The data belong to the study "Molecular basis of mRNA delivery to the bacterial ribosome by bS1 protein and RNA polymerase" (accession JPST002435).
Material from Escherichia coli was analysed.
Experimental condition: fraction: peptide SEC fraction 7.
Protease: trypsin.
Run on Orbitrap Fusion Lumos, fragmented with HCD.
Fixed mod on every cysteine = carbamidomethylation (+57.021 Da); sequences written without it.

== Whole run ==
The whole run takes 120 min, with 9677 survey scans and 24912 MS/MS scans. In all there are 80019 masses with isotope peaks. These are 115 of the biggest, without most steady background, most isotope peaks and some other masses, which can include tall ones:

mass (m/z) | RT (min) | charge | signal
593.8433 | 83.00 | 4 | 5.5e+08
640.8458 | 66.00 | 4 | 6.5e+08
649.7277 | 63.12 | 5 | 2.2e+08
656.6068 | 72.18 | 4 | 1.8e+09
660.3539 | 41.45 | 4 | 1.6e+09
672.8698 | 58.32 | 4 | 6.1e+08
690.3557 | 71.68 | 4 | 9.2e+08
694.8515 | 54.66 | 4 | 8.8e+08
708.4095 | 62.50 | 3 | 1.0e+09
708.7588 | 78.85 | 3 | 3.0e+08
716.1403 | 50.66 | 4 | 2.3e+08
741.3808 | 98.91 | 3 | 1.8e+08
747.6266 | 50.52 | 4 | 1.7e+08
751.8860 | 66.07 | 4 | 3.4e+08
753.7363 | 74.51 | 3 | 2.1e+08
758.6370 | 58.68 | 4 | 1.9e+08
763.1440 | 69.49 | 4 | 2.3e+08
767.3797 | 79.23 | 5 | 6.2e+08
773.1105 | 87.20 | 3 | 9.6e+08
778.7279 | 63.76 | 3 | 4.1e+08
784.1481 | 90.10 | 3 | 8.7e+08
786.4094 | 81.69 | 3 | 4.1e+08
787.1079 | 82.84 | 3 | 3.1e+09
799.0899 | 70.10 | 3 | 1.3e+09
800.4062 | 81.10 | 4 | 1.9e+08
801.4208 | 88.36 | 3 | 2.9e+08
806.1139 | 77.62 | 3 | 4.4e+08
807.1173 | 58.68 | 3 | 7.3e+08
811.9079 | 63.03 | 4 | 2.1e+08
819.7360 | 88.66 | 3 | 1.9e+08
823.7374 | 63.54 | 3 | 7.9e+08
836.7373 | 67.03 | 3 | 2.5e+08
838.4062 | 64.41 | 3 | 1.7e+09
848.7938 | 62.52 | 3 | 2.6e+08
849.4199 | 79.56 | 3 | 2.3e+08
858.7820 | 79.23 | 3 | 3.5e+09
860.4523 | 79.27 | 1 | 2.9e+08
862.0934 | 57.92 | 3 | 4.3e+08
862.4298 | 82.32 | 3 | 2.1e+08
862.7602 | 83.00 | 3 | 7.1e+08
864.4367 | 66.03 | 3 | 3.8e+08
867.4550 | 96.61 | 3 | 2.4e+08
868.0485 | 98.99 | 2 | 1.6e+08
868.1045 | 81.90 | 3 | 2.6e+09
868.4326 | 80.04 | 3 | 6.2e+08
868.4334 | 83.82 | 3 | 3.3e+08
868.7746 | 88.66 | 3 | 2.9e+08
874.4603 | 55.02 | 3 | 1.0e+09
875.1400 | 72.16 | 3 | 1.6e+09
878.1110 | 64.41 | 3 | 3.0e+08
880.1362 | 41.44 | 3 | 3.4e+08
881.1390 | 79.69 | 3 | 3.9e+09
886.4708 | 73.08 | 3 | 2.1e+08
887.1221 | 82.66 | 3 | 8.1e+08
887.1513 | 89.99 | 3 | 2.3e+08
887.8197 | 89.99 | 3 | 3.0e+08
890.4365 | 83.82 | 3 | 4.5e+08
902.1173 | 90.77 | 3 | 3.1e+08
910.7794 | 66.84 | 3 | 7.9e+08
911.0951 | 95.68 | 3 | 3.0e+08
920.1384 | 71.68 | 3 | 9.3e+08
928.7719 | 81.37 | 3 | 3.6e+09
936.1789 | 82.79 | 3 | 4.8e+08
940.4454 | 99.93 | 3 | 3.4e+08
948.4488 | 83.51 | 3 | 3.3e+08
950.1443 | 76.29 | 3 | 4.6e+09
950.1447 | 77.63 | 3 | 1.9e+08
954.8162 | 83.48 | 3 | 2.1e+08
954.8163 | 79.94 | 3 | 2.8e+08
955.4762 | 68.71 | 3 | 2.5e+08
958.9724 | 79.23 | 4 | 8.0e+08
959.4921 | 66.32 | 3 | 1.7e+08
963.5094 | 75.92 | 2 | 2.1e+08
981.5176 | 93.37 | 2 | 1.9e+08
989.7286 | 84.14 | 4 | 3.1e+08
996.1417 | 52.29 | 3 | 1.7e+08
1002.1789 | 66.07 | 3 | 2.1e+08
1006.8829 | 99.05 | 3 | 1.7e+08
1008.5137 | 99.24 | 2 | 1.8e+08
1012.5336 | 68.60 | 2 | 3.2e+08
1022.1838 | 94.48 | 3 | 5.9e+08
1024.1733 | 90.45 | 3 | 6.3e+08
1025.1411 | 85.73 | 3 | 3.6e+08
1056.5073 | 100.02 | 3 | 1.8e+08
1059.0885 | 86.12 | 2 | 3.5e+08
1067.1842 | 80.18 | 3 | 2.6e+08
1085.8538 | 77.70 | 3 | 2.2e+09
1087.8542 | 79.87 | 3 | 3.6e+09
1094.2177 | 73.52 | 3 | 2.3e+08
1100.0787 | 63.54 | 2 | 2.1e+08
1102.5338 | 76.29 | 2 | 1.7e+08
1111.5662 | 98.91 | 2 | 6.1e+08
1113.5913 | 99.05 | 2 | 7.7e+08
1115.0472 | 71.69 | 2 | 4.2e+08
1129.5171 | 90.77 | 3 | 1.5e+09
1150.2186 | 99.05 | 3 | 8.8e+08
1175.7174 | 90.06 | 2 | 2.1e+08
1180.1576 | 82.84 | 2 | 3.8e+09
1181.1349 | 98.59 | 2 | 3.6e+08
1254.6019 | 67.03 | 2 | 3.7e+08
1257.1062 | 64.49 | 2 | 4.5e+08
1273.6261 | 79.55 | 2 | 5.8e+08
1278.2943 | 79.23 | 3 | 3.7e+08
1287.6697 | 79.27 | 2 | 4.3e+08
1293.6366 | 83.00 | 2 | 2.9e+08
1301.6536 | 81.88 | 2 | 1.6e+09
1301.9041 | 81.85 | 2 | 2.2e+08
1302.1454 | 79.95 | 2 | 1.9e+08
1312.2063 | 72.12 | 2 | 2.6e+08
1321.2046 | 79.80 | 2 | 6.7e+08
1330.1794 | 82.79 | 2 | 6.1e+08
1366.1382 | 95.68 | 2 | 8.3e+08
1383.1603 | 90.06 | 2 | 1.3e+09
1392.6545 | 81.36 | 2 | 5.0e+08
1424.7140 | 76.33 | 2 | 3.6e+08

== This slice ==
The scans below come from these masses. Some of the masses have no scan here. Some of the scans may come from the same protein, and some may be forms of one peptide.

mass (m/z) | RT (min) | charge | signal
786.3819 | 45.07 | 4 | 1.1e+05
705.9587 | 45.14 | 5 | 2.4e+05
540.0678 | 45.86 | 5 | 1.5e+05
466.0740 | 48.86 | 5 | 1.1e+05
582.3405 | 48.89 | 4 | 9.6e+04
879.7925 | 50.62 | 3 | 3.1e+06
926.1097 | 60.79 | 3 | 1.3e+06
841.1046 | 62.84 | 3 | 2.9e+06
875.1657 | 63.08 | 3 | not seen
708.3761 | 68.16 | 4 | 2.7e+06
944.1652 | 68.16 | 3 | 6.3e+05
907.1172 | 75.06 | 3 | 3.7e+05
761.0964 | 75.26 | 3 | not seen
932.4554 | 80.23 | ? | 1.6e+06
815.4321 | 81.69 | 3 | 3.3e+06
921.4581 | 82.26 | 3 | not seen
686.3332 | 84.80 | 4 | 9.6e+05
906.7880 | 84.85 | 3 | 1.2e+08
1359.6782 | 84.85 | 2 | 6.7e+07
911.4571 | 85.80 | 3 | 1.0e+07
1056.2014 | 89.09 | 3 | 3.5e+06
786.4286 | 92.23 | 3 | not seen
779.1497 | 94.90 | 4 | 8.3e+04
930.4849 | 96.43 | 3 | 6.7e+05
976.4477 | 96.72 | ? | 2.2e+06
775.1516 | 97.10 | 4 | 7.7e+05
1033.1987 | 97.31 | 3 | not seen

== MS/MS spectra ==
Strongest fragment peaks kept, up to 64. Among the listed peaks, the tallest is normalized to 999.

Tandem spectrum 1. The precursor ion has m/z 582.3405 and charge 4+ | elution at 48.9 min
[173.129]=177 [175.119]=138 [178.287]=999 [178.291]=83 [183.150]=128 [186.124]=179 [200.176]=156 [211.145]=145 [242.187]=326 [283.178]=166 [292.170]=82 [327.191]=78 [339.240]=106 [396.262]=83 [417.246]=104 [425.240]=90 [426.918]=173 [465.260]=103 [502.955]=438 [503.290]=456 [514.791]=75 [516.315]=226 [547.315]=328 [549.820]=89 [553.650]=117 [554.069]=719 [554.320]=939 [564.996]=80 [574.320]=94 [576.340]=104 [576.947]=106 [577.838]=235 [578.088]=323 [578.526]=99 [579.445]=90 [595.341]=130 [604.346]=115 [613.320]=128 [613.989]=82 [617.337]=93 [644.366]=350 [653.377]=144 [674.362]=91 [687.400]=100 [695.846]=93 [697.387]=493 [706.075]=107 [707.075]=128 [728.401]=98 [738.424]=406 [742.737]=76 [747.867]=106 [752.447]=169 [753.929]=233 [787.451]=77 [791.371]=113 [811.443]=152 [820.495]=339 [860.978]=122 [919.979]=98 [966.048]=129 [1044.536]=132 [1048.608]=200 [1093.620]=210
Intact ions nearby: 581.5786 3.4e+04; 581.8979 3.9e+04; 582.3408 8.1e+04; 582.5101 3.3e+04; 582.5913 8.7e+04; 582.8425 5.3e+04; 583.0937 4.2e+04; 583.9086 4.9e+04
What it could be:
1. LPGKPLVDIN(+0.98)GKPMIVHVLER - 98%
Matched peaks:
y1 175.119
y3 417.246
y4 516.315
y5 653.377
y5 2+ 327.191
y6 752.447
y9 1093.620
y9 2+ 547.315
y11 3+ 426.918
y12 2+ 697.387
y12 3+ 465.260
y13 2+ 753.929
y13 3+ 502.955
y14 2+ 811.443
y15 2+ 860.978
y15 3+ 574.320
y17 2+ 966.048
y17 3+ 644.366
y19 3+ 706.075
y20 3+ 738.424
y20 4+ 554.069
b2 211.145
b4 396.262
b8 820.495
b10 1048.608
b17 3+ 604.346
a2 183.150
parent-H2O 4+ 577.838
parent-NH3 4+ 578.088
int GK 186.124
int PGK 283.178
int KPL 339.240
int PLVD 425.240
y13 3+ isotope 503.290
y20 4+ isotope 554.320

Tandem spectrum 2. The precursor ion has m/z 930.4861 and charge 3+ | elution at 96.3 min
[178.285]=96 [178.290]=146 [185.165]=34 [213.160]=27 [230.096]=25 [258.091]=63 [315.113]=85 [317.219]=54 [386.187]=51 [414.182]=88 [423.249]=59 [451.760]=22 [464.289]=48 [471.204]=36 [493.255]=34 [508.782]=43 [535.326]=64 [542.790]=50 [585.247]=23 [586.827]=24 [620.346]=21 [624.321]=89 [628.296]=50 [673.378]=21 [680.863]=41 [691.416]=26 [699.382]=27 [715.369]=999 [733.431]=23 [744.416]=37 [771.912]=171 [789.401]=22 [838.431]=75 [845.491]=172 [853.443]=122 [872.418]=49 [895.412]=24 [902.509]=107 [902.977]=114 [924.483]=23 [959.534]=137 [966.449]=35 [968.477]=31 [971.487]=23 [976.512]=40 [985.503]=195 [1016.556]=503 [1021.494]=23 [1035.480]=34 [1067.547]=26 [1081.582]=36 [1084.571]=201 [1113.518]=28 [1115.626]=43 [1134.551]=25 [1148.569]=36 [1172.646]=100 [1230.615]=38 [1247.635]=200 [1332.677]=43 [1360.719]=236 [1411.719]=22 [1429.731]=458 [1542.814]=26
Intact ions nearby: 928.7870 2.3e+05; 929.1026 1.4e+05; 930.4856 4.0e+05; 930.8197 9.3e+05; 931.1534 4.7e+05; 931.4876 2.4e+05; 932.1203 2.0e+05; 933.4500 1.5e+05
What it could be:
1. IVDADNPLFVYLPCGVGGGPGGVAFGLK - 99%
Matched peaks:
y3 317.219
y4 464.289
y5 535.326
y7 691.416
y9 845.491
y9 2+ 423.249
y10 902.509
y10 2+ 451.760
y11 959.534
y12 1016.556
y12 2+ 508.782
y13 1115.626
y14 1172.646
y14 2+ 586.827
y15 1332.677
y16 1429.731
y16 2+ 715.369
y17 1542.814
y17 2+ 771.912
y18 2+ 853.443
y19 2+ 902.977
y20 2+ 976.512
y22 2+ 1081.582
b2 213.160
b6 628.296
b8 838.431
b9 985.503
b10 1084.571
b11 1247.635
b12 1360.719
b9-NH3 968.477
b10-NH3 1067.547
b11-NH3 1230.615
a2 185.165
parent-H2O 3+ 924.483
int PC-CO 230.096
int PC 258.091
int PCG 315.113
int PCGV 414.182
int PCGVG 471.204
int PLFVY 620.346
int PLFVYL 733.431

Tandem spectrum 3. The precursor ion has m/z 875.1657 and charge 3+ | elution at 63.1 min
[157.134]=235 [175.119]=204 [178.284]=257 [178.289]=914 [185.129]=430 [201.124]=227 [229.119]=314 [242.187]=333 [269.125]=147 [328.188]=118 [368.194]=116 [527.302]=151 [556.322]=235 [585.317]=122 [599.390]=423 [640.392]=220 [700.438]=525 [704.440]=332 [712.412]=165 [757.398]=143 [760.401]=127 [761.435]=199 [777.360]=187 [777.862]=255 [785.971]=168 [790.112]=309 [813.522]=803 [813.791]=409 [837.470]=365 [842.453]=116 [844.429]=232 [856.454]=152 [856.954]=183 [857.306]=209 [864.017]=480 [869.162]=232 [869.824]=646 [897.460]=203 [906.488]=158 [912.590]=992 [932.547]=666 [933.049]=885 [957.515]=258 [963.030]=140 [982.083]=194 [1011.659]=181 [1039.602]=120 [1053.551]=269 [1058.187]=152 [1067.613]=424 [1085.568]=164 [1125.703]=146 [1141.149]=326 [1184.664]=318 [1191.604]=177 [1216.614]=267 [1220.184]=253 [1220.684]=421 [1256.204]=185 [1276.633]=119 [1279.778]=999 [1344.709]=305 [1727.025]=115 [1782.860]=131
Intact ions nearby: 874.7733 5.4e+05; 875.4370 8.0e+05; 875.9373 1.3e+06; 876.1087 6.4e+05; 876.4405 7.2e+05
What it could be:
1. IAASFGNVHGVYKPGNVVLTPTILR - 99%
Matched peaks:
y1 175.119
y5 599.390
y6 700.438
y7 813.522
y8 912.590
y9 1011.659
y10 1125.703
y12 1279.778
y12 2+ 640.392
y13 2+ 704.440
y14 2+ 785.971
y16 1727.025
y16 2+ 864.017
y17 2+ 932.547
y18 2+ 982.083
y20 2+ 1067.613
y21 2+ 1141.149
y22 2+ 1184.664
y22 3+ 790.112
y23 2+ 1220.184
y23 3+ 813.791
y24 3+ 837.470
b2 185.129
b8 760.401
b9 897.460
b11 1053.551
b12 1216.614
b13 1344.709
b17 2+ 856.454
a2 157.134
parent-H2O 3+ 869.162
int PGN 269.125
int PGNV 368.194
b17 2+ isotope 856.954
y17 2+ isotope 933.049
y23 2+ isotope 1220.684

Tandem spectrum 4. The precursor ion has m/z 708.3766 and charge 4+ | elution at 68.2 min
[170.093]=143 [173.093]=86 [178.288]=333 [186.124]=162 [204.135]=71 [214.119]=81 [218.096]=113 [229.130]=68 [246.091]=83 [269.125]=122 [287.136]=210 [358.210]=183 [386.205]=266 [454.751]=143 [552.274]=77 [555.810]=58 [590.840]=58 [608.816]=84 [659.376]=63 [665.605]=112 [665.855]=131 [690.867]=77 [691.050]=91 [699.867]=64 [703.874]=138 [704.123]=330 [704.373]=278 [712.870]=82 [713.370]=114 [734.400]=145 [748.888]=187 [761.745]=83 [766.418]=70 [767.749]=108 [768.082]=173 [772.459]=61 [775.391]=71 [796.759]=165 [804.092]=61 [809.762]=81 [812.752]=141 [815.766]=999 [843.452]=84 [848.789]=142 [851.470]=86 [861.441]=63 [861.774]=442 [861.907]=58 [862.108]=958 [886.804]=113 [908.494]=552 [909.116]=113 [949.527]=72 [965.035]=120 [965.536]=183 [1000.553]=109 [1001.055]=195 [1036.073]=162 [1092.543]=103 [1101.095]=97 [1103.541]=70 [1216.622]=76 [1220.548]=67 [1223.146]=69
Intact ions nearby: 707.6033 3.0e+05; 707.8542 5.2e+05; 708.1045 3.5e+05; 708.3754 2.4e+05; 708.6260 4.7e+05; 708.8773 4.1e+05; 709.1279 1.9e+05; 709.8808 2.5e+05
What it could be:
1. ATNVGSTEAALNGLHVDGTLHLLLGGDGK - 99%
Matched peaks:
y2 204.135
y7 659.376
y8 772.459
y12 2+ 590.840
y15 2+ 766.418
y17 2+ 851.470
y18 2+ 908.494
y19 2+ 965.035
y20 2+ 1000.553
y21 2+ 1036.073
y21 3+ 691.050
y23 3+ 767.749
y24 3+ 796.759
y25 2+ 1223.146
y25 3+ 815.766
y26 3+ 848.789
y27 3+ 886.804
b2 173.093
b3 287.136
b4 386.205
y2-H2O 186.124
b3-H2O 269.125
a4 358.210
parent-H2O 4+ 703.874
parent-NH3 4+ 704.123
int NV 214.119
parent-NH3 4+ isotope 704.373
y23 3+ isotope 768.082
y19 2+ isotope 965.536
y20 2+ isotope 1001.055

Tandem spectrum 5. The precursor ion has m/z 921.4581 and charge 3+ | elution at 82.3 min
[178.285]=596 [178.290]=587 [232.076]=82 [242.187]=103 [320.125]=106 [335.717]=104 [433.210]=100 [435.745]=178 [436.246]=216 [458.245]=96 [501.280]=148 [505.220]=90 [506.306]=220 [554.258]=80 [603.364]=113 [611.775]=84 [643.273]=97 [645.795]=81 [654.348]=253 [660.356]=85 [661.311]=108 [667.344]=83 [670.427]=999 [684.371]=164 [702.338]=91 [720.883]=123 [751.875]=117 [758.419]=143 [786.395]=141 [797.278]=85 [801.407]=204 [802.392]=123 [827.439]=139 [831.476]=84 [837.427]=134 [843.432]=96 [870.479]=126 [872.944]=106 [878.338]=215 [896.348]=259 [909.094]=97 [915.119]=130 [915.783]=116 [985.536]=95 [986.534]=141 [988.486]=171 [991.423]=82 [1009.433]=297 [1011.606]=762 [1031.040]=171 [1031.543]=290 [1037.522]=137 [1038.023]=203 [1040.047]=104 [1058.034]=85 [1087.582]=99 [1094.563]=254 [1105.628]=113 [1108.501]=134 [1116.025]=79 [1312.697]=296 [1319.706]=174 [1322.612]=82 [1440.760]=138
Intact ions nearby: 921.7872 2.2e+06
What it could be:
1. CAFSDDTVIVNVQGDEPMIPATIIR with an M+1 precursor - 90%
Matched peaks:
y6 670.427
y6 2+ 335.717
y9 1011.606
y9 2+ 506.306
y12 1312.697
y13 1440.760
y13 2+ 720.883
y15 2+ 827.439
b2 232.076
b7 797.278
b8 896.348
b9 1009.433
b10 1108.501
b8-H2O 878.338
b9-H2O 991.423
parent-H2O 3+ 915.119

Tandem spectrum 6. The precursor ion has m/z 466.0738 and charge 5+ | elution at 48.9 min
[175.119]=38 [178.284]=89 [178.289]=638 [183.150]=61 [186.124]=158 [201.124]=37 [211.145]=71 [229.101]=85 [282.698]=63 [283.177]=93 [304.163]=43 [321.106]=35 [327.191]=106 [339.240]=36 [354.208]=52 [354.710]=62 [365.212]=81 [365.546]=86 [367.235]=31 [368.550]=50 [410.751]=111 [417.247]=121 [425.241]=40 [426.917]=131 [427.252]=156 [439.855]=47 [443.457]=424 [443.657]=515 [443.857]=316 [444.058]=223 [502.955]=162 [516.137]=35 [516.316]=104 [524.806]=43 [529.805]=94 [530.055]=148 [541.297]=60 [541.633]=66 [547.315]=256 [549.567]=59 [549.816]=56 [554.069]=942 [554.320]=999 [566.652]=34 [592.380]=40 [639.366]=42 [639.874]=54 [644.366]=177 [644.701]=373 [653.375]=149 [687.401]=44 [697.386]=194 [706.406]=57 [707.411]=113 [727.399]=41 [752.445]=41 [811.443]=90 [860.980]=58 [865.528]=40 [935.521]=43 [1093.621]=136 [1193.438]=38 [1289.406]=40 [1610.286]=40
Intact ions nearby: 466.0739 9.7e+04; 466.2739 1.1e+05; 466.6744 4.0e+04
Same neutral mass as scan 1, at another charge and at about the same time. Shared peaks include that scan's y9, y9 2+, y11 3+, y12 2+, y13 3+, y14 2+, y15 2+ and y17 3+.
What it could be:
1. LPGKPLVDIN(+0.98)GKPMIVHVLER - 99%
Matched peaks:
y1 175.119
y2 304.163
y3 417.247
y4 516.316
y5 653.375
y5 2+ 327.191
y6 752.445
y7 865.528
y9 1093.621
y9 2+ 547.315
y9 3+ 365.212
y11 2+ 639.874
y11 3+ 426.917
y12 2+ 697.386
y13 3+ 502.955
y14 2+ 811.443
y14 3+ 541.297
y15 2+ 860.980
y17 3+ 644.366
y20 5+ 443.457
b2 211.145
b8 2+ 410.751
b10 2+ 524.806
a2 183.150
int PGK 283.177
int KPL 339.240
int PLVD 425.241
int PGKPLV 592.380
y9 3+ isotope 365.546
y11 3+ isotope 427.252
y20 5+ isotope 443.657
y20 5+ 2nd isotope 443.857
y20 5+ 3rd isotope 444.058
y14 3+ isotope 541.633
y17 3+ isotope 644.701

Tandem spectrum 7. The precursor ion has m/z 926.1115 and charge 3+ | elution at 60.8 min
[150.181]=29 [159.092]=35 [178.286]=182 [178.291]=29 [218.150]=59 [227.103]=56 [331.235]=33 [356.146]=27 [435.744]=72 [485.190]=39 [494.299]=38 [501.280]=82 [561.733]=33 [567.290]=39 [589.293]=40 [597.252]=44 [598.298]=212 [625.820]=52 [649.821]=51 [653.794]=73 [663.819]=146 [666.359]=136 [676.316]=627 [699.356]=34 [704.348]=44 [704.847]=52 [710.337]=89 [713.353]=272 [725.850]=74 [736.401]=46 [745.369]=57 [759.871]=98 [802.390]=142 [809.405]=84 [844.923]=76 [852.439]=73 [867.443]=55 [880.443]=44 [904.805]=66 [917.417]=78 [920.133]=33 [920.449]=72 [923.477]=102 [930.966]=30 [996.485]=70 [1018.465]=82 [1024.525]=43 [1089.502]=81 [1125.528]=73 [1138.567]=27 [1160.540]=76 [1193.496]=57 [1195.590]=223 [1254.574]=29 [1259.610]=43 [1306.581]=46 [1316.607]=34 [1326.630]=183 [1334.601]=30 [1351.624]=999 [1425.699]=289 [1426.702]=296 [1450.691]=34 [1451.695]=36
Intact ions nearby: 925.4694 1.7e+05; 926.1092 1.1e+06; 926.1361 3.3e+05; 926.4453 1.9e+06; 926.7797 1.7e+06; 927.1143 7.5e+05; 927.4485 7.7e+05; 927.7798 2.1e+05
What it could be:
1. NTTHLVWATGGGMVPEEEMNQYLAK - 99%
Matched peaks:
y2 218.150
y3 331.235
y4 494.299
y6 736.401
y7 867.443
y8 996.485
y9 1125.528
y10 1254.574
y11 1351.624
y11 2+ 676.316
y12 1450.691
y12 2+ 725.850
b5 567.290
b6 666.359
b7 852.439
b8 923.477
b9 1024.525
b11 1138.567
b12 1195.590
b12 2+ 598.298
b13 1326.630
b13 2+ 663.819
b14 1425.699
b14 2+ 713.353
y11-NH3 1334.601
b12-H2O 2+ 589.293
b14-H2O 2+ 704.348
int PE 227.103
int PEE 356.146
int PEEE 485.190
imm. W 159.092
b14-H2O 2+ isotope 704.847
b14 isotope 1426.702
y12 isotope 1451.695

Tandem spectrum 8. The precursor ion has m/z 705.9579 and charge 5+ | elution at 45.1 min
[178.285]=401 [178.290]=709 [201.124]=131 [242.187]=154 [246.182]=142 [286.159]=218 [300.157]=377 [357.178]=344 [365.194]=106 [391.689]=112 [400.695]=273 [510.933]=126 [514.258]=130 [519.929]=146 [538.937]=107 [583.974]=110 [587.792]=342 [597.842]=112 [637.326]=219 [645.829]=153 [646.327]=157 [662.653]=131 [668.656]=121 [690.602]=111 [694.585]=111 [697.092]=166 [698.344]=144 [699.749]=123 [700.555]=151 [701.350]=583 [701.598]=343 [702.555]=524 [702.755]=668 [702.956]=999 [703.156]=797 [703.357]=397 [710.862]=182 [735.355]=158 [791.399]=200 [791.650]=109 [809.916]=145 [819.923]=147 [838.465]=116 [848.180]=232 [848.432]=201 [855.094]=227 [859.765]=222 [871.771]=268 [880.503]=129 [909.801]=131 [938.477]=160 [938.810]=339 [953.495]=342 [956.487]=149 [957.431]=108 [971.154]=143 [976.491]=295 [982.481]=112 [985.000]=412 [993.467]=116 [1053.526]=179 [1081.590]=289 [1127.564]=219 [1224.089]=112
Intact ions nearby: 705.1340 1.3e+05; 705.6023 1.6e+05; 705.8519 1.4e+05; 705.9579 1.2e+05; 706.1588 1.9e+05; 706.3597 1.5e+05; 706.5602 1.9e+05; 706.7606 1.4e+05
What it could be:
1. HNLPHNSLNFVFHGGSGSTAQEIKDSVSYGVVK - 99%
Matched peaks:
y2 246.182
y8 838.465
y9 953.495
y10 1081.590
y11 2+ 597.842
y19 2+ 956.487
y20 2+ 985.000
y21 2+ 1053.526
y25 3+ 871.771
y27 3+ 938.477
y28 3+ 976.491
b3 365.194
b5 2+ 300.157
b6 2+ 357.178
b7 2+ 400.695
b9 2+ 514.258
b10 2+ 587.792
b11 2+ 637.326
b12 2+ 710.862
b13 3+ 519.929
b14 3+ 538.937
b19 3+ 668.656
b7-H2O 2+ 391.689
b19-H2O 2+ 993.467
parent-NH3 5+ 702.555
parent-NH3 5+ isotope 702.755
parent-NH3 5+ 2nd isotope 702.956
parent-NH3 5+ 3rd isotope 703.156
y27 3+ isotope 938.810

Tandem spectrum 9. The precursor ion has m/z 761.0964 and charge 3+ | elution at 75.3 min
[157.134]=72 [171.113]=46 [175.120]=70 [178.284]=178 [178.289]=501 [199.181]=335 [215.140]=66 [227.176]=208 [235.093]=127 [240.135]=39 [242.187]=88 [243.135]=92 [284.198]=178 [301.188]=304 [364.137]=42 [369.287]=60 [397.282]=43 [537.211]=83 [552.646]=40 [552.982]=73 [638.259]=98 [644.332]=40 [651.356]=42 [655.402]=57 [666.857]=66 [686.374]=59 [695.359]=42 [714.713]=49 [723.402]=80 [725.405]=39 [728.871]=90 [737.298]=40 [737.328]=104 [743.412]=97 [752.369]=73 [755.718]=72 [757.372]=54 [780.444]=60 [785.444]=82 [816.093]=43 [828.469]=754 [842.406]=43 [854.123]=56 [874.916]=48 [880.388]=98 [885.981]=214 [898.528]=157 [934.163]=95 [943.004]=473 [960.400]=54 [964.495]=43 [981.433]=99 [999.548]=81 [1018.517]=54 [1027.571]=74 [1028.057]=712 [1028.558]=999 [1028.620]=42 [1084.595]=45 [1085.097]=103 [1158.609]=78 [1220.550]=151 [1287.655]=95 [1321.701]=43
What it could be:
1. LLGLNDPLIQISSFDRPNIR - 99%
Matched peaks:
y1 175.120
y5 655.402
y11 2+ 666.857
y14 2+ 828.469
y15 2+ 885.981
y16 2+ 943.004
y17 2+ 999.548
y18 2+ 1028.057
y19 2+ 1084.595
b2 227.176
b3 284.198
b4 397.282
b7 723.402
a2 199.181
a4 369.287
y18 2+ isotope 1028.558
y19 2+ isotope 1085.097

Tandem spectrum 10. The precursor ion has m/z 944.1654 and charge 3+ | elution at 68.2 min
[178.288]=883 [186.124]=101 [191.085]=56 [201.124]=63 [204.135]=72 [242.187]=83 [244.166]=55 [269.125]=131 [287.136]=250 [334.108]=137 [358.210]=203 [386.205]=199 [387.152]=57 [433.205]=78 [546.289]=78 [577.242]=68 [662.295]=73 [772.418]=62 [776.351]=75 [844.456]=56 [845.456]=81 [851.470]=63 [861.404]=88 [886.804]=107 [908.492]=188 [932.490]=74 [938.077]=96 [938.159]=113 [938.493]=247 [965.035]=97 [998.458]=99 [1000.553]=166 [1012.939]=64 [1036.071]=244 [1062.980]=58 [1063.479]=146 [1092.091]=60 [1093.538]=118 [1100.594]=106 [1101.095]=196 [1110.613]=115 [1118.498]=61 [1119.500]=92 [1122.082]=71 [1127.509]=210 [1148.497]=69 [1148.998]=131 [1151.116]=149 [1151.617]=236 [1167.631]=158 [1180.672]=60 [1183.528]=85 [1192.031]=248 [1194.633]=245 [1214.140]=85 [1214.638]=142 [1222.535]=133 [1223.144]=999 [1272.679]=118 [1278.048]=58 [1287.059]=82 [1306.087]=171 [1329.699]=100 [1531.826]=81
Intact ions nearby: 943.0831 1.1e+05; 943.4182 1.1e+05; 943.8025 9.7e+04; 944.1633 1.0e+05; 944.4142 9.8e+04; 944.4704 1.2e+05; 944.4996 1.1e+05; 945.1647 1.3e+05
Same neutral mass as scan 4, in a different charge state and at about the same time. Recurring here: that scan's y2, y17 2+, y18 2+, y19 2+, y20 2+, y21 2+, y25 2+ and y27 3+.
What it could be:
1. ATNVGSTEAALNGLHVDGTLHLLLGGDGK - 99%
Matched peaks:
y2 204.135
y5 433.205
y6 546.289
y12 1180.672
y15 1531.826
y17 2+ 851.470
y18 2+ 908.492
y19 2+ 965.035
y20 2+ 1000.553
y21 2+ 1036.071
y22 2+ 1100.594
y23 2+ 1151.116
y24 2+ 1194.633
y25 2+ 1223.144
y26 2+ 1272.679
y27 2+ 1329.699
y27 3+ 886.804
b3 287.136
b4 386.205
y2-H2O 186.124
y25-H2O 2+ 1214.140
y25-NH3 2+ 1214.638
b3-H2O 269.125
a4 358.210
parent-H2O 3+ 938.159
parent-NH3 3+ 938.493
y22 2+ isotope 1101.095
y23 2+ isotope 1151.617

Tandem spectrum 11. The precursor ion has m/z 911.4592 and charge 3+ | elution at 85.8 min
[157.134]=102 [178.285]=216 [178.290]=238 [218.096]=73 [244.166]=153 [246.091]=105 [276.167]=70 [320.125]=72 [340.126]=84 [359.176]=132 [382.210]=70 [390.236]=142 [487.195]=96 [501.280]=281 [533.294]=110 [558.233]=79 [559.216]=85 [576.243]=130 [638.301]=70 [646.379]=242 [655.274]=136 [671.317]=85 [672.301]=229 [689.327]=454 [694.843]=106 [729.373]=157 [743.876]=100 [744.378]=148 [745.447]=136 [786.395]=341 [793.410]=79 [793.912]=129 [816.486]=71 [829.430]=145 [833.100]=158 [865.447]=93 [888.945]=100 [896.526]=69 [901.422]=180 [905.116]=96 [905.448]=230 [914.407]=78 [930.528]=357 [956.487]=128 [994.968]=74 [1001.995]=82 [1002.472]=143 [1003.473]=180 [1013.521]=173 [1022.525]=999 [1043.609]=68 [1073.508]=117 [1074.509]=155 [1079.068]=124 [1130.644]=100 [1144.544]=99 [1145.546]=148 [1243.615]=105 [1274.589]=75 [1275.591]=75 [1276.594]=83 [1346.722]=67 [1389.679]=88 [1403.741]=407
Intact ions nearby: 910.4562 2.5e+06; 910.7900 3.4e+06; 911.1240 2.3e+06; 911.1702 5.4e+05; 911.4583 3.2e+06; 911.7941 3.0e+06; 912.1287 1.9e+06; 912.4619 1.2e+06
What it could be:
1. ENNFALPAVNCVGTDSINAVLE(+14.02)TAAK - 90%
Matched peaks:
y4 390.236
y5 533.294
y6 646.379
y7 745.447
y8 816.486
y9 930.528
y10 1043.609
y11 1130.644
y13 1346.722
y14 1403.741
y17 2+ 888.945
y20 2+ 1022.525
y21 2+ 1079.068
b5 576.243
b6 689.327
b9 956.487
y20-H2O 2+ 1013.521
b3-H2O 340.126
b4-H2O 487.195
b5-H2O 558.233
b5-NH3 559.216
b6-H2O 671.317
b6-NH3 672.301
parent-H2O 3+ 905.448
int PAVN 382.210

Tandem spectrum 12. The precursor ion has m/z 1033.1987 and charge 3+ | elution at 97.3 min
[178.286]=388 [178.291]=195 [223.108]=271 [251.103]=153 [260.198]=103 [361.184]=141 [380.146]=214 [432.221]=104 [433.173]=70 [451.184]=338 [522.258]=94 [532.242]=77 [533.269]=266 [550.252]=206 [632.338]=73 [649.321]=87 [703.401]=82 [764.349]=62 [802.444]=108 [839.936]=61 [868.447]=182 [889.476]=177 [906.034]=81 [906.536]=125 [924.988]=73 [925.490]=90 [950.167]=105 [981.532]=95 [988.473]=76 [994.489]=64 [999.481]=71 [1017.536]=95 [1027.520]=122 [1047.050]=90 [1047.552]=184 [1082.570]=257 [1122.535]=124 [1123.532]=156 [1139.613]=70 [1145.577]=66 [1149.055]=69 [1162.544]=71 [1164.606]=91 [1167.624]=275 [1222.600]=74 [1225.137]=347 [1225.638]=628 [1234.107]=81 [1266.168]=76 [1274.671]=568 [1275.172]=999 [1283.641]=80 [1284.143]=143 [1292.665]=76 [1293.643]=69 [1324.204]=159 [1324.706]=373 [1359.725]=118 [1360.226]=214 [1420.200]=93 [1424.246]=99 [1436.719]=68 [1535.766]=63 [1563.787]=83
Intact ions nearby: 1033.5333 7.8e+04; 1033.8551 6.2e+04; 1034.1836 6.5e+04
What it could be:
1. SYEAVVDGLAMLIGSHCEIVLHSLQDLK - 99%
Matched peaks:
y2 260.198
y6 703.401
y14 2+ 839.936
y15 2+ 868.447
y16 2+ 924.988
y17 2+ 981.532
y18 2+ 1047.050
y19 2+ 1082.570
y21 2+ 1167.624
y22 2+ 1225.137
y23 2+ 1274.671
y24 2+ 1324.204
y25 2+ 1359.725
y26 2+ 1424.246
b2 251.103
b3 380.146
b4 451.184
b5 550.252
b6 649.321
b7 764.349
y23-NH3 2+ 1266.168
b4-H2O 433.173
b5-H2O 532.242
a2 223.108
a5 522.258
parent-NH3 3+ 1027.520
y16 2+ isotope 925.490
y18 2+ isotope 1047.552
y22 2+ isotope 1225.638
y23 2+ isotope 1275.172
y24 2+ isotope 1324.706
y25 2+ isotope 1360.226

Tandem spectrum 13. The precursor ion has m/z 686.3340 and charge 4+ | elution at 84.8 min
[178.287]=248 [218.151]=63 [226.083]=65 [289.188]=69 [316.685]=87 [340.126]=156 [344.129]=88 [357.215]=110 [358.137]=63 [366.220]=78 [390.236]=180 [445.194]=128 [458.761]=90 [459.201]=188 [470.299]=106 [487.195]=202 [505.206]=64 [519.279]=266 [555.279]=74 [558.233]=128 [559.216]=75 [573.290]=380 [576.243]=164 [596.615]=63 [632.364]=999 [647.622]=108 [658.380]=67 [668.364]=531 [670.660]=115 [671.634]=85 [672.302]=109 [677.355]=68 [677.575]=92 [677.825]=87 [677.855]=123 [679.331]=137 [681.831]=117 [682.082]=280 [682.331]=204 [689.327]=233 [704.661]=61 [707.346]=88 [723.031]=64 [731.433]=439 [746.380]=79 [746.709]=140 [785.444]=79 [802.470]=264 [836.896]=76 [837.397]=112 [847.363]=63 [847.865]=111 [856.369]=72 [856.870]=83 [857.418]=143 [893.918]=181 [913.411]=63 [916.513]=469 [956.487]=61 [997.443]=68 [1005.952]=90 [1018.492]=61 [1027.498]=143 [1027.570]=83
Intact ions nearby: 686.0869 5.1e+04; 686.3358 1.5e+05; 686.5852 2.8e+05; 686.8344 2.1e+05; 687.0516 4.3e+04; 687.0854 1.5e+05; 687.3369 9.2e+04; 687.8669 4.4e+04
Relative to scan 11, this peptide measures about 9.95 Da heavier. Shared peaks include scan 11's b5, b6, b9 and y4. Shifted by that mass, divided by the ion's charge: that scan's y17 2+ to 893.918, y20 2+ to 1027.498.
What it could be:
1. ENNFALPAVNCVGTDSINAVLETAAK + an aluminium ion in place of three protons (+23.958 Da) (site open) - 90%
Matched peaks:
y2 218.151
y3 289.188
y4 390.236
y5 519.279
y6 632.364
y6 2+ 316.685
y7 731.433
y7 2+ 366.220
y8 802.470
y9 916.513
y9 2+ 458.761
y14 2+ 707.346
y16 2+ 836.896
y17 2+ 893.918
y20 2+ 1027.498
b3 358.137
b4 505.206
b5 576.243
b6 689.327
b8 857.418
b9 956.487
y7-H2O 2+ 357.215
y8-NH3 785.444
y20-H2O 2+ 1018.492
b2-H2O 226.083
b3-H2O 340.126
b4-H2O 487.195
b5-H2O 558.233
b5-NH3 559.216
b6-NH3 672.302
parent-H2O 4+ 681.831
parent-NH3 4+ 682.082
parent-NH3 4+ isotope 682.331
y16 2+ isotope 837.397

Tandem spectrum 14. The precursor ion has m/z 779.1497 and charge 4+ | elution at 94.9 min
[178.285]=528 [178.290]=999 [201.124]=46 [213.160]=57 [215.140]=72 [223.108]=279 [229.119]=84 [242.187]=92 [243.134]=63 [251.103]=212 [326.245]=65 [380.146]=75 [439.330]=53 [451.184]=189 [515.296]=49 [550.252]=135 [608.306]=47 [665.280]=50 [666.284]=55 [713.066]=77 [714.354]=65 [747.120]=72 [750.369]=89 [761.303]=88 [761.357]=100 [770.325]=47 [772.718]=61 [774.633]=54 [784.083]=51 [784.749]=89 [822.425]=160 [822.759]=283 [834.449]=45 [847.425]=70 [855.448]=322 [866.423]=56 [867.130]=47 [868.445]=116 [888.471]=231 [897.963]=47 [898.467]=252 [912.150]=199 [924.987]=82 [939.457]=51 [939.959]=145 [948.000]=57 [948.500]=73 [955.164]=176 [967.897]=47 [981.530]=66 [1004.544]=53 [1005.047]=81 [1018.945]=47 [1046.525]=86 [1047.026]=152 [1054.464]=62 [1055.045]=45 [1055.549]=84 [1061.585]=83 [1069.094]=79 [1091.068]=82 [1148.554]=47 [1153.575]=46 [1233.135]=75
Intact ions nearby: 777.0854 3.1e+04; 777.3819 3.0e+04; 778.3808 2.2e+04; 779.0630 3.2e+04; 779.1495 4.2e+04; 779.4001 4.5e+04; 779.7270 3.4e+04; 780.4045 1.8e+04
Against scan 12, this peptide measures about 16.00 Da heavier. Recurring here: scan 12's b2, b3, b4, b5, y15 2+, y16 2+ and y17 2+. Shifted by that mass, divided by the ion's charge: that scan's y18 2+ to 1055.045, y22 2+ to 1233.135.
What it could be:
1. SYEAVVDGLAM(+15.99)LIGSHCEIVLHSLQDLK - 90%
Matched peaks:
y15 2+ 868.445
y16 2+ 924.987
y17 2+ 981.530
y18 2+ 1055.045
y21 3+ 784.083
y22 2+ 1233.135
y22 3+ 822.425
y23 3+ 855.448
y24 3+ 888.471
y25 3+ 912.150
y26 3+ 955.164
b2 251.103
b3 380.146
b4 451.184
b5 550.252
y2-H2O 242.187
y18-NH3 2+ 1046.525
a2 223.108
int IVL 326.245
y22 3+ isotope 822.759
y18-NH3 2+ isotope 1047.026
y18 2+ isotope 1055.549

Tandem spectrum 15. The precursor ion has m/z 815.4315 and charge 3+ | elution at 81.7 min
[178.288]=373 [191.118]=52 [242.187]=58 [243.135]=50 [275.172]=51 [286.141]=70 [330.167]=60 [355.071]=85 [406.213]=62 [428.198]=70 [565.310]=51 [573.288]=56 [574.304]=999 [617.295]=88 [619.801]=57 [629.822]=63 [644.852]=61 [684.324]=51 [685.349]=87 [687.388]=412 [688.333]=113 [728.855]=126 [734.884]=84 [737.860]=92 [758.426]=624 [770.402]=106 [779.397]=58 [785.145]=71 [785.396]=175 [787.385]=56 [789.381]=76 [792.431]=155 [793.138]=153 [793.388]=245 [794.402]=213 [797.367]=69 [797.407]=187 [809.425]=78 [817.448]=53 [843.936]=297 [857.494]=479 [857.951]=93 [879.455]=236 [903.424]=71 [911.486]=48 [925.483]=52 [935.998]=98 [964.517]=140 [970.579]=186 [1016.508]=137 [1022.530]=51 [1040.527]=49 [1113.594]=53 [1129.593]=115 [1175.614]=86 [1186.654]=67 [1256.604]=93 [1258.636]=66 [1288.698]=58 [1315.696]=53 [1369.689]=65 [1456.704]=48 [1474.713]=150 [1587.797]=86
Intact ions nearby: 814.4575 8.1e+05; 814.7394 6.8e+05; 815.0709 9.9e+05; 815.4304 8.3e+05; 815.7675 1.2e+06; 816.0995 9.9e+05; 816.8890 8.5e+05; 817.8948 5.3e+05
What it could be:
1. AFPETAATGGIIESELVAIPAMQK - 99%
Matched peaks:
y2 275.172
y3 406.213
y5 574.304
y6 687.388
y7 758.426
y8 857.494
y9 970.579
y11 1186.654
y12 1315.696
y22 2+ 1113.594
b6 617.295
b7 688.333
b8 789.381
b10 903.424
b11 1016.508
b12 1129.593
b13 1258.636
b15 1474.713
b16 1587.797
b15-H2O 1456.704
a2 191.118
parent-H2O 3+ 809.425
int IE 243.135
int IES 330.167
int PAMQ 428.198

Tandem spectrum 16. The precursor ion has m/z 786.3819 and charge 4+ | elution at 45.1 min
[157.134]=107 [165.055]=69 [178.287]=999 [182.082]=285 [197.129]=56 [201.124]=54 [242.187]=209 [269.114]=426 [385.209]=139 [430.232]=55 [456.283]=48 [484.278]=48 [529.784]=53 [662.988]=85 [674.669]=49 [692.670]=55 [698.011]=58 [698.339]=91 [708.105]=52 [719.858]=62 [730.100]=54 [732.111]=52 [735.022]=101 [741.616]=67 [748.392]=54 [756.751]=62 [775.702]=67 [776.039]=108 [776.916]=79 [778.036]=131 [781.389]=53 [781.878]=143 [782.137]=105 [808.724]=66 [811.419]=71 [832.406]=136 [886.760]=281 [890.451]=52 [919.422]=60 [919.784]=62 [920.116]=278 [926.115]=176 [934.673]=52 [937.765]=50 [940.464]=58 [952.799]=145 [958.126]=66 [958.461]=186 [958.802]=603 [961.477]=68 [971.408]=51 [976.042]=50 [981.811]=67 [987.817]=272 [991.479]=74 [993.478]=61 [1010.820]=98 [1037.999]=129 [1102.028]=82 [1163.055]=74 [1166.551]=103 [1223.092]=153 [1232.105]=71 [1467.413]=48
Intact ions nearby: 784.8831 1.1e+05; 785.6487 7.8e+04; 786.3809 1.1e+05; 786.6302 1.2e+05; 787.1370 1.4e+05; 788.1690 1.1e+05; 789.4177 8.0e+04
What it could be:
1. HNLPHNSLNFVFHGGSGSTAQEIKDSVSY - 60%
Matched peaks:
y1 182.082
y2 269.114
y6 698.339
y7 811.419
y8 940.464
b20 2+ 1037.999
b21 2+ 1102.028
b21 3+ 735.022
b22 2+ 1166.551
b22 3+ 778.036
b23 2+ 1223.092
b27 3+ 958.802
b28 3+ 987.817
y22-H2O 2+ 1163.055
b19-H2O 2+ 993.478
parent-H2O 4+ 781.878
int KDSV 430.232

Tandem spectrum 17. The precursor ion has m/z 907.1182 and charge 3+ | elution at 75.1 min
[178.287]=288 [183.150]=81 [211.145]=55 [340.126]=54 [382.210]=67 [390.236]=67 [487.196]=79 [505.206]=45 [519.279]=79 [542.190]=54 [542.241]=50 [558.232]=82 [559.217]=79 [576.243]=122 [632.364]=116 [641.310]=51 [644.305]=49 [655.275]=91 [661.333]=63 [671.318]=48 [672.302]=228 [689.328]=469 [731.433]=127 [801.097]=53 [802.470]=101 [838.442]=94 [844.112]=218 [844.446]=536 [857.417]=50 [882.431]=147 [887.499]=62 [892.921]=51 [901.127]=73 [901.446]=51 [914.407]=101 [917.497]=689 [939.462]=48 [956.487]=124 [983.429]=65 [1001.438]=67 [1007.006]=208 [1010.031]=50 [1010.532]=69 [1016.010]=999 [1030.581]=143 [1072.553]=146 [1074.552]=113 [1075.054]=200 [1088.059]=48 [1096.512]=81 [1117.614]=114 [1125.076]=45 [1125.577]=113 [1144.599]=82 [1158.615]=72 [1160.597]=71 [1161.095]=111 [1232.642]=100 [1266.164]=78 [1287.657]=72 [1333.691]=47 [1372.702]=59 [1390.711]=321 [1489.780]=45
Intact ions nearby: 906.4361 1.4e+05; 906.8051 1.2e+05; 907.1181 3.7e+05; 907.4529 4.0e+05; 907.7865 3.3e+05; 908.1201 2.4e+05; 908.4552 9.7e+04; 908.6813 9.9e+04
Compared with scan 11, the neutral mass is about 13.02 Da lighter. The peaks in common include that scan's b5, b6, b9 and y4. Shifted by that mass: that scan's y9 to 917.497, y10 to 1030.581, y11 to 1117.614, y13 to 1333.691, y14 to 1390.711.
What it could be:
1. ENNFALPAVNCVGTDSIN(+0.98)AVLETAAK - 99%
Matched peaks:
y4 390.236
y5 519.279
y6 632.364
y7 731.433
y8 802.470
y9 917.497
y10 1030.581
y11 1117.614
y12 1232.642
y13 1333.691
y14 1390.711
y15 1489.780
y17 2+ 882.431
y20 2+ 1016.010
y21 2+ 1072.553
b4 505.206
b5 576.243
b6 689.328
b8 857.417
b9 956.487
y14-H2O 1372.702
y20-H2O 2+ 1007.006
b3-H2O 340.126
b4-H2O 487.196
b5-H2O 558.232
b5-NH3 559.217
b6-H2O 671.318
b6-NH3 672.302
b9-NH3 939.462
a6 661.333
parent-NH3 3+ 901.446
int LP-CO 183.150
int LP 211.145
int PAVN 382.210
int PAVNC 542.241
int PAVNCV 641.310

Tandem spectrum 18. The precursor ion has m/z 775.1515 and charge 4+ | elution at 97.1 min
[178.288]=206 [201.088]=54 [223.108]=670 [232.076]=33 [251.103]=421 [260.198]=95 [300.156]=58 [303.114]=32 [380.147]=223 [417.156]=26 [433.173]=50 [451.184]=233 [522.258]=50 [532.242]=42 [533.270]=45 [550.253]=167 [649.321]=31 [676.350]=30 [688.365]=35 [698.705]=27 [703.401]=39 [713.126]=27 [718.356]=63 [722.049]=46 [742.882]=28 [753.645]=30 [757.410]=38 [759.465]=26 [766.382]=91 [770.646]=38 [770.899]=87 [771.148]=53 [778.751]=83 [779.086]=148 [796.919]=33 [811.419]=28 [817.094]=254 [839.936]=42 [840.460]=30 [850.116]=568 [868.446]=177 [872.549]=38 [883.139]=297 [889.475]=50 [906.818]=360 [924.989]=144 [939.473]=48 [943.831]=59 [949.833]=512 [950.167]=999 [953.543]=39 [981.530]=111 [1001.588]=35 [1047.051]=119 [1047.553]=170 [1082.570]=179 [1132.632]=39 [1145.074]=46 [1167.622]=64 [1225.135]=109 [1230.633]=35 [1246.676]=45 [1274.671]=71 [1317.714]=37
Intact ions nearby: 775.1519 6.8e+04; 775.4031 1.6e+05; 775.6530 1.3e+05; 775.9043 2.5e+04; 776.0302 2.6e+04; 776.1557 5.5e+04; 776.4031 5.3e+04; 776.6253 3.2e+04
The same neutral mass as scan 12, at another charge and at about the same time. The peaks in common include that scan's y15 2+, y16 2+, y17 2+, y18 2+, y19 2+, y21 2+, y22 2+ and y23 2+.
What it could be:
1. SYEAVVDGLAMLIGSHCEIVLHSLQDLK - 99%
Matched peaks:
y2 260.198
y6 703.401
y7 840.460
y8 953.543
y14 2+ 839.936
y15 2+ 868.446
y16 2+ 924.989
y17 2+ 981.530
y18 2+ 1047.051
y19 2+ 1082.570
y19 3+ 722.049
y21 2+ 1167.622
y21 3+ 778.751
y22 2+ 1225.135
y22 3+ 817.094
y23 2+ 1274.671
y23 3+ 850.116
y24 3+ 883.139
y25 3+ 906.818
y26 3+ 949.833
b2 251.103
b3 380.147
b4 451.184
b5 550.253
b6 649.321
b4-H2O 433.173
b5-H2O 532.242
a2 223.108
a5 522.258
parent-H2O 4+ 770.646
parent-NH3 4+ 770.899
int EA 201.088
int EAV 300.156
parent-NH3 4+ isotope 771.148
y21 3+ isotope 779.086
y26 3+ isotope 950.167
y18 2+ isotope 1047.553

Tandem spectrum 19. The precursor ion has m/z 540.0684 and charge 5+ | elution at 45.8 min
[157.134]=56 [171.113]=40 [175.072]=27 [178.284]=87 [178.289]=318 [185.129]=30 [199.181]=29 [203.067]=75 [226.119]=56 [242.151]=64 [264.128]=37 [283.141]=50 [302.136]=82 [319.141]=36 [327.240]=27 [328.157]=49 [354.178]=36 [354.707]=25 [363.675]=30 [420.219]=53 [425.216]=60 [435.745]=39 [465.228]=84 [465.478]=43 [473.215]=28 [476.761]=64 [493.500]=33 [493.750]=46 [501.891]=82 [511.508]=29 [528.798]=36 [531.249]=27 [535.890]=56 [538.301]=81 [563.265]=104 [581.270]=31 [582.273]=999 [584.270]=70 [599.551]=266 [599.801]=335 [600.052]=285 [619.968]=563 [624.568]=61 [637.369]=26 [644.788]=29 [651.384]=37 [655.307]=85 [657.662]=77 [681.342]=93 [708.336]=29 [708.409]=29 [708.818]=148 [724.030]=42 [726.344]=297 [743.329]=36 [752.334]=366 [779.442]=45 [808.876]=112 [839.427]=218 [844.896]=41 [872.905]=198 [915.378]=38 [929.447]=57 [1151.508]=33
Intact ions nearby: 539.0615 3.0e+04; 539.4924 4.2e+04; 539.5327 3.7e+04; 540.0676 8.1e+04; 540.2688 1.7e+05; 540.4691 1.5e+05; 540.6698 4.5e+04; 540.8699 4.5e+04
What it could be:
1. SDVPQGAAILGAISGAHHVHQMAEHY - 99%
Matched peaks:
y2 319.141
y7 915.378
y9 1151.508
y10 2+ 644.788
y12 2+ 708.818
y13 2+ 752.334
y13 3+ 501.891
y14 2+ 808.876
y15 3+ 563.265
y16 2+ 872.905
y16 3+ 582.273
y17 2+ 929.447
y17 3+ 619.968
y18 3+ 657.662
y19 3+ 681.342
y21 3+ 724.030
b2 203.067
b3 302.136
b6 584.270
b7 655.307
b8 726.344
b9 839.427
y13-H2O 2+ 743.329
b8-H2O 708.336
a2 175.072
int AI-CO 157.134
int LG 171.113
int AI 185.129
int PQ 226.119
int LGA 242.151
int PQG 283.141
int PQGA 354.178
int PQGAA 425.216
int PQGAAI 538.301

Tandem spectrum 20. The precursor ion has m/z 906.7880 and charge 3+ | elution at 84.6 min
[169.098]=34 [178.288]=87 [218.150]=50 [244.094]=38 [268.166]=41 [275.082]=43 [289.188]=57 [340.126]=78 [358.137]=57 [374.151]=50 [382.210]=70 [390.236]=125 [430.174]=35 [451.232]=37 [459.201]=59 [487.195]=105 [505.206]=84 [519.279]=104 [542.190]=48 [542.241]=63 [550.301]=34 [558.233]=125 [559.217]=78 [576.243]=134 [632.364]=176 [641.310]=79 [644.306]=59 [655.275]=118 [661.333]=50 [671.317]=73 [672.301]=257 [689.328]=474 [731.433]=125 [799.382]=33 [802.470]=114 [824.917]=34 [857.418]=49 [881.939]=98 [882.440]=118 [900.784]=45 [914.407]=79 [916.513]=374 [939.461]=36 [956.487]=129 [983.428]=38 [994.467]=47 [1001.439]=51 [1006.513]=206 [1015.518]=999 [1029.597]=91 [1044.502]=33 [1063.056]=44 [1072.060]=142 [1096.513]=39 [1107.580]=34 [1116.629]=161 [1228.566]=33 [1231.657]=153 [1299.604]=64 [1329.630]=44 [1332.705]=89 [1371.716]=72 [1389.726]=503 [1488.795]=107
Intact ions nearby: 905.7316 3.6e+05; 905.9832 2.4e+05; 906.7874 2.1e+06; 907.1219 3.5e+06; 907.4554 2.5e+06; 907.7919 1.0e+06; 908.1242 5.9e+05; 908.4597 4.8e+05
Compared with scan 17, this peptide measures about 0.99 Da lighter. Recurring here: that scan's b6, b8, b9, y4, y5, y6, y7 and y8. Shifted by that mass: that scan's y9 to 916.513, y10 to 1029.597, y11 to 1116.629, y12 to 1231.657, y13 to 1332.705.
What it could be:
1. ENNFALPAVNCVGTDSINAVLETAAK - 99%
Matched peaks:
y2 218.150
y3 289.188
y4 390.236
y5 519.279
y6 632.364
y7 731.433
y8 802.470
y9 916.513
y10 1029.597
y11 1116.629
y12 1231.657
y13 1332.705
y14 1389.726
y15 1488.795
y16 2+ 824.917
y17 2+ 881.939
y20 2+ 1015.518
y21 2+ 1072.060
y22 2+ 1107.580
b2 244.094
b3 358.137
b4 505.206
b5 576.243
b6 689.328
b8 857.418
b9 956.487
b12 1329.630
y11-NH3 2+ 550.301
y14-H2O 1371.716
y20-H2O 2+ 1006.513
y21-H2O 2+ 1063.056
b3-H2O 340.126
b4-H2O 487.195
b5-H2O 558.233
b5-NH3 559.217
b6-H2O 671.317
b6-NH3 672.301
b9-NH3 939.461
a6 661.333
parent-H2O 3+ 900.784
int PA 169.098
int PAV 268.166
int NC 275.082
int VNC 374.151
int PAVN 382.210
int PAVNC 542.241
int PAVNCV 641.310
y17 2+ isotope 882.440

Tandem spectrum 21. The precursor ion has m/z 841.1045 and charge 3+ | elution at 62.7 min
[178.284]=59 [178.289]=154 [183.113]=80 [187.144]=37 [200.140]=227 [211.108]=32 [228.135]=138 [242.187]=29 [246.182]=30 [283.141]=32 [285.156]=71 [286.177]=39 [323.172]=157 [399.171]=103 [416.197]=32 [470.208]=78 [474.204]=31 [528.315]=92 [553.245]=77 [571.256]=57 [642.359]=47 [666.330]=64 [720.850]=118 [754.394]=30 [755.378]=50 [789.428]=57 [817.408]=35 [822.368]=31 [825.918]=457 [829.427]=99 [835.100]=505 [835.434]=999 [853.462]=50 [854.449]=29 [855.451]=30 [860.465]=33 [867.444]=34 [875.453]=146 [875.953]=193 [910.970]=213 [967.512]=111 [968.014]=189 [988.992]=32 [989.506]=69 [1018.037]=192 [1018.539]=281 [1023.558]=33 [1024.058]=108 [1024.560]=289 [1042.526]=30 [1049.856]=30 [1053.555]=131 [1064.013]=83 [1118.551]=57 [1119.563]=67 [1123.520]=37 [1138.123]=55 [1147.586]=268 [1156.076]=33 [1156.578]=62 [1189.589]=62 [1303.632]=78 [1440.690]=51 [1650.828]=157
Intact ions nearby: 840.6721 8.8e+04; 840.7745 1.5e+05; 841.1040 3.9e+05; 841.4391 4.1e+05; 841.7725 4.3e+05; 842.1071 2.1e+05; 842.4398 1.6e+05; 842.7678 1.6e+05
What it could be:
1. QVGMATLAVPIHNAEEAFNPNAVK - 99%
Matched peaks:
y2 246.182
y5 528.315
y6 642.359
y7 789.428
y8 860.465
y9 989.506
y10 1118.551
y11 1189.589
y12 1303.632
y13 1440.690
y13 2+ 720.850
y15 1650.828
y15 2+ 825.918
y16 2+ 875.453
y17 2+ 910.970
y18 2+ 967.512
y19 2+ 1018.037
y20 2+ 1053.555
y22 2+ 1147.586
b2 228.135
b3 285.156
b4 416.197
y15-NH3 2+ 817.408
b2-NH3 211.108
b4-NH3 399.171
b5-NH3 470.208
b6-NH3 571.256
b8-H2O 754.394
b8-NH3 755.378
b9-H2O 853.462
b9-NH3 854.449
b19-NH3 2+ 988.992
a2 200.140
parent-H2O 3+ 835.100
parent-NH3 3+ 835.434
int PNA 283.141
int ATL 286.177
b9-NH3 isotope 855.451
y16 2+ isotope 875.953
y18 2+ isotope 968.014
y19 2+ isotope 1018.539
y10 isotope 1119.563

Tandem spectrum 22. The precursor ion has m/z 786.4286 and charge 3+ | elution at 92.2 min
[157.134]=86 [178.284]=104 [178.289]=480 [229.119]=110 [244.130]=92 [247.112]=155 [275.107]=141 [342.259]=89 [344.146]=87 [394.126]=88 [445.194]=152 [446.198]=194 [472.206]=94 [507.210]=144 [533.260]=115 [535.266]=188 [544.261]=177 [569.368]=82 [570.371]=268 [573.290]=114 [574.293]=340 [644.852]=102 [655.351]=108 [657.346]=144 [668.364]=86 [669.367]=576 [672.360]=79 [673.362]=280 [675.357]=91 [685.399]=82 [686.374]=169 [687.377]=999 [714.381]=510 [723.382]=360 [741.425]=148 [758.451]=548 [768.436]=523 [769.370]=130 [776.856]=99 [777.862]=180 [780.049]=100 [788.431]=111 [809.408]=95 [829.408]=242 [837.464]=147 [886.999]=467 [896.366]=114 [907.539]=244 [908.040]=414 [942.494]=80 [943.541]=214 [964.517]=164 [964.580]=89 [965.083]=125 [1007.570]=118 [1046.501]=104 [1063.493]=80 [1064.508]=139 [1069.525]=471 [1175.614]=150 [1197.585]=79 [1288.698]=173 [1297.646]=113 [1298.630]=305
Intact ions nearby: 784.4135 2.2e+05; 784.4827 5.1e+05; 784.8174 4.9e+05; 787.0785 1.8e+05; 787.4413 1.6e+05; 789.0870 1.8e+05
What it could be:
1. DDLQIVVATVAFGMGINKPNVR - 60%
Matched peaks:
y16 2+ 837.464
y17 2+ 886.999
y18 2+ 943.541
y19 2+ 1007.570
b3 344.146
b4 472.206

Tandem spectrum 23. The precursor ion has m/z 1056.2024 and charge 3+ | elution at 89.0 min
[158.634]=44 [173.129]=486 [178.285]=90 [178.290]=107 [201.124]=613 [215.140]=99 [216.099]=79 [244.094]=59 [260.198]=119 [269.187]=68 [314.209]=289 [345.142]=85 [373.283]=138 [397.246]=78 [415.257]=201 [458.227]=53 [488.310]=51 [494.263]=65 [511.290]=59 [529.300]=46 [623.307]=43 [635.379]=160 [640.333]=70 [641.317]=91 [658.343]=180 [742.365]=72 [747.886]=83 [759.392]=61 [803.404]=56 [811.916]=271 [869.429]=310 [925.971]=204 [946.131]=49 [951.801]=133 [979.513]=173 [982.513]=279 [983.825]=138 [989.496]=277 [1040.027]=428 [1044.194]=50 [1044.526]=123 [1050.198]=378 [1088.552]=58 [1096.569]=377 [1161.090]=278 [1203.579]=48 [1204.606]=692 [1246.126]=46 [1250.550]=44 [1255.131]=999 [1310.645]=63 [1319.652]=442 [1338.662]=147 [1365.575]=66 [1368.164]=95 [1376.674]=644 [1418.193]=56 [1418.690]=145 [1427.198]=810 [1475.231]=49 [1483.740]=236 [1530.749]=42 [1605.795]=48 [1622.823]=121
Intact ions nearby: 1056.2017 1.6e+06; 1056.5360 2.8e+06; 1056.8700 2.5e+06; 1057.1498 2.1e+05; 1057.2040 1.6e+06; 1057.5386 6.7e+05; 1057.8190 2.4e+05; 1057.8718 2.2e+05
What it could be:
1. SLLTNETSELDLLDQRPFDQTDFDILK - 99%
Matched peaks:
y2 260.198
y3 373.283
y4 488.310
y5 635.379
y8 979.513
y11 1338.662
y12 2+ 747.886
y13 1622.823
y13 2+ 811.916
y14 2+ 869.429
y15 2+ 925.971
y16 2+ 982.513
y17 2+ 1040.027
y18 2+ 1096.569
y19 2+ 1161.090
y20 2+ 1204.606
y21 2+ 1255.131
y22 2+ 1319.652
y23 2+ 1376.674
y24 2+ 1427.198
y24 3+ 951.801
y25 2+ 1483.740
y25 3+ 989.496
b2 201.124
b3 314.209
b4 415.257
b5 529.300
b6 658.343
b7 759.392
b10 1088.552
b11 1203.579
y13-NH3 1605.795
y13-NH3 2+ 803.404
y21-H2O 2+ 1246.126
y22-H2O 2+ 1310.645
y23-NH3 2+ 1368.164
y24-H2O 2+ 1418.193
y24-NH3 2+ 1418.690
y25-NH3 2+ 1475.231
b4-H2O 397.246
b5-H2O 511.290
b6-H2O 640.333
b6-NH3 641.317
b7-NH3 742.365
a2 173.129
parent-H2O 3+ 1050.198
int LT 215.140
int TN 216.099
int NE 244.094
int TNE 345.142
int LTNE 458.227

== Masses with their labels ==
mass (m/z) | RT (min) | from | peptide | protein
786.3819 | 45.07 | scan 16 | HNLPHNSLNFVFHGGSGSTAQEIKDSVSY (uncertain) | fbaA, if the peptide is right
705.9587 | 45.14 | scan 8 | HNLPHNSLNFVFHGGSGSTAQEIKDSVSYGVVK | fbaA
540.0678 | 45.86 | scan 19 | SDVPQGAAILGAISGAHHVHQMAEHY | fbaA
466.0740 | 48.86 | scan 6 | LPGKPLVDIN(+0.98)GKPMIVHVLER | kdsB
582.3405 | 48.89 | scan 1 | LPGKPLVDIN(+0.98)GKPMIVHVLER | kdsB
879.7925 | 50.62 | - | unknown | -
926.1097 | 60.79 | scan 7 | NTTHLVWATGGGMVPEEEMNQYLAK | a variant or close relative of dsdA
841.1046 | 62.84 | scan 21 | QVGMATLAVPIHNAEEAFNPNAVK | kdsB
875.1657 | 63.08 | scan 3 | IAASFGNVHGVYKPGNVVLTPTILR | fbaA
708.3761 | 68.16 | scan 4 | ATNVGSTEAALNGLHVDGTLHLLLGGDGK | murD
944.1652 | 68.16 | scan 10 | ATNVGSTEAALNGLHVDGTLHLLLGGDGK | murD
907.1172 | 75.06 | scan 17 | ENNFALPAVNCVGTDSIN(+0.98)AVLETAAK | fbaA
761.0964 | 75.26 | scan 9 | LLGLNDPLIQISSFDRPNIR | recQ
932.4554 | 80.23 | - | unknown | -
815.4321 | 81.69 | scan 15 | AFPETAATGGIIESELVAIPAMQK | dsdA
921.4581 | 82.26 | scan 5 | CAFSDDTVIVNVQGDEPMIPATIIR with an M+1 precursor | kdsB
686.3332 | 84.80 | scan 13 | ENNFALPAVNCVGTDSINAVLETAAK with an aluminium ion in place of three protons (+23.958 Da) (unlocalised) | fbaA
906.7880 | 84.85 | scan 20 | ENNFALPAVNCVGTDSINAVLETAAK | fbaA
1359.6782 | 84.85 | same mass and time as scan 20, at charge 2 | ENNFALPAVNCVGTDSINAVLETAAK | fbaA
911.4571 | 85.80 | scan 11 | ENNFALPAVNCVGTDSINAVLE(+14.02)TAAK | fbaA
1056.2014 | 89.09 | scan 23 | SLLTNETSELDLLDQRPFDQTDFDILK | yheO
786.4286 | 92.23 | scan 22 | DDLQIVVATVAFGMGINKPNVR (uncertain) | recQ, if the peptide is right
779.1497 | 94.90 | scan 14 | SYEAVVDGLAM(+15.99)LIGSHCEIVLHSLQDLK | yheO
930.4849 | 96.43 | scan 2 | IVDADNPLFVYLPCGVGGGPGGVAFGLK | dsdA
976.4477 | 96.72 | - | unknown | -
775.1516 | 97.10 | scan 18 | SYEAVVDGLAMLIGSHCEIVLHSLQDLK | yheO
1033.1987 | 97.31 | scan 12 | SYEAVVDGLAMLIGSHCEIVLHSLQDLK | yheO

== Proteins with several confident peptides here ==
- Scans 1, 5, 6 and 21: 3 peptides of 3-deoxy-manno-octulosonate cytidylyltransferase (kdsB, P04951). These scans cover residues 16-36, 86-110 and 120-143 of its 248 residues.
- Scans 2, 7 and 15: 3 peptides of D-serine dehydratase (dsdA, Q8XCK5) or of its close relatives.
- Scans 3, 8, 11, 13, 17, 19 and 20: 4 peptides of Fructose-bisphosphate aldolase class 2 (fbaA, P0AB72). These scans cover residues 27-52, 76-101, 219-243 and 253-285 of its 359 residues. Scan 16 may belong here too.
- Scans 12, 14, 18 and 23: 2 peptides of Uncharacterized protein YheO (yheO, P64624). These scans cover residues 4-58 of its 240 residues.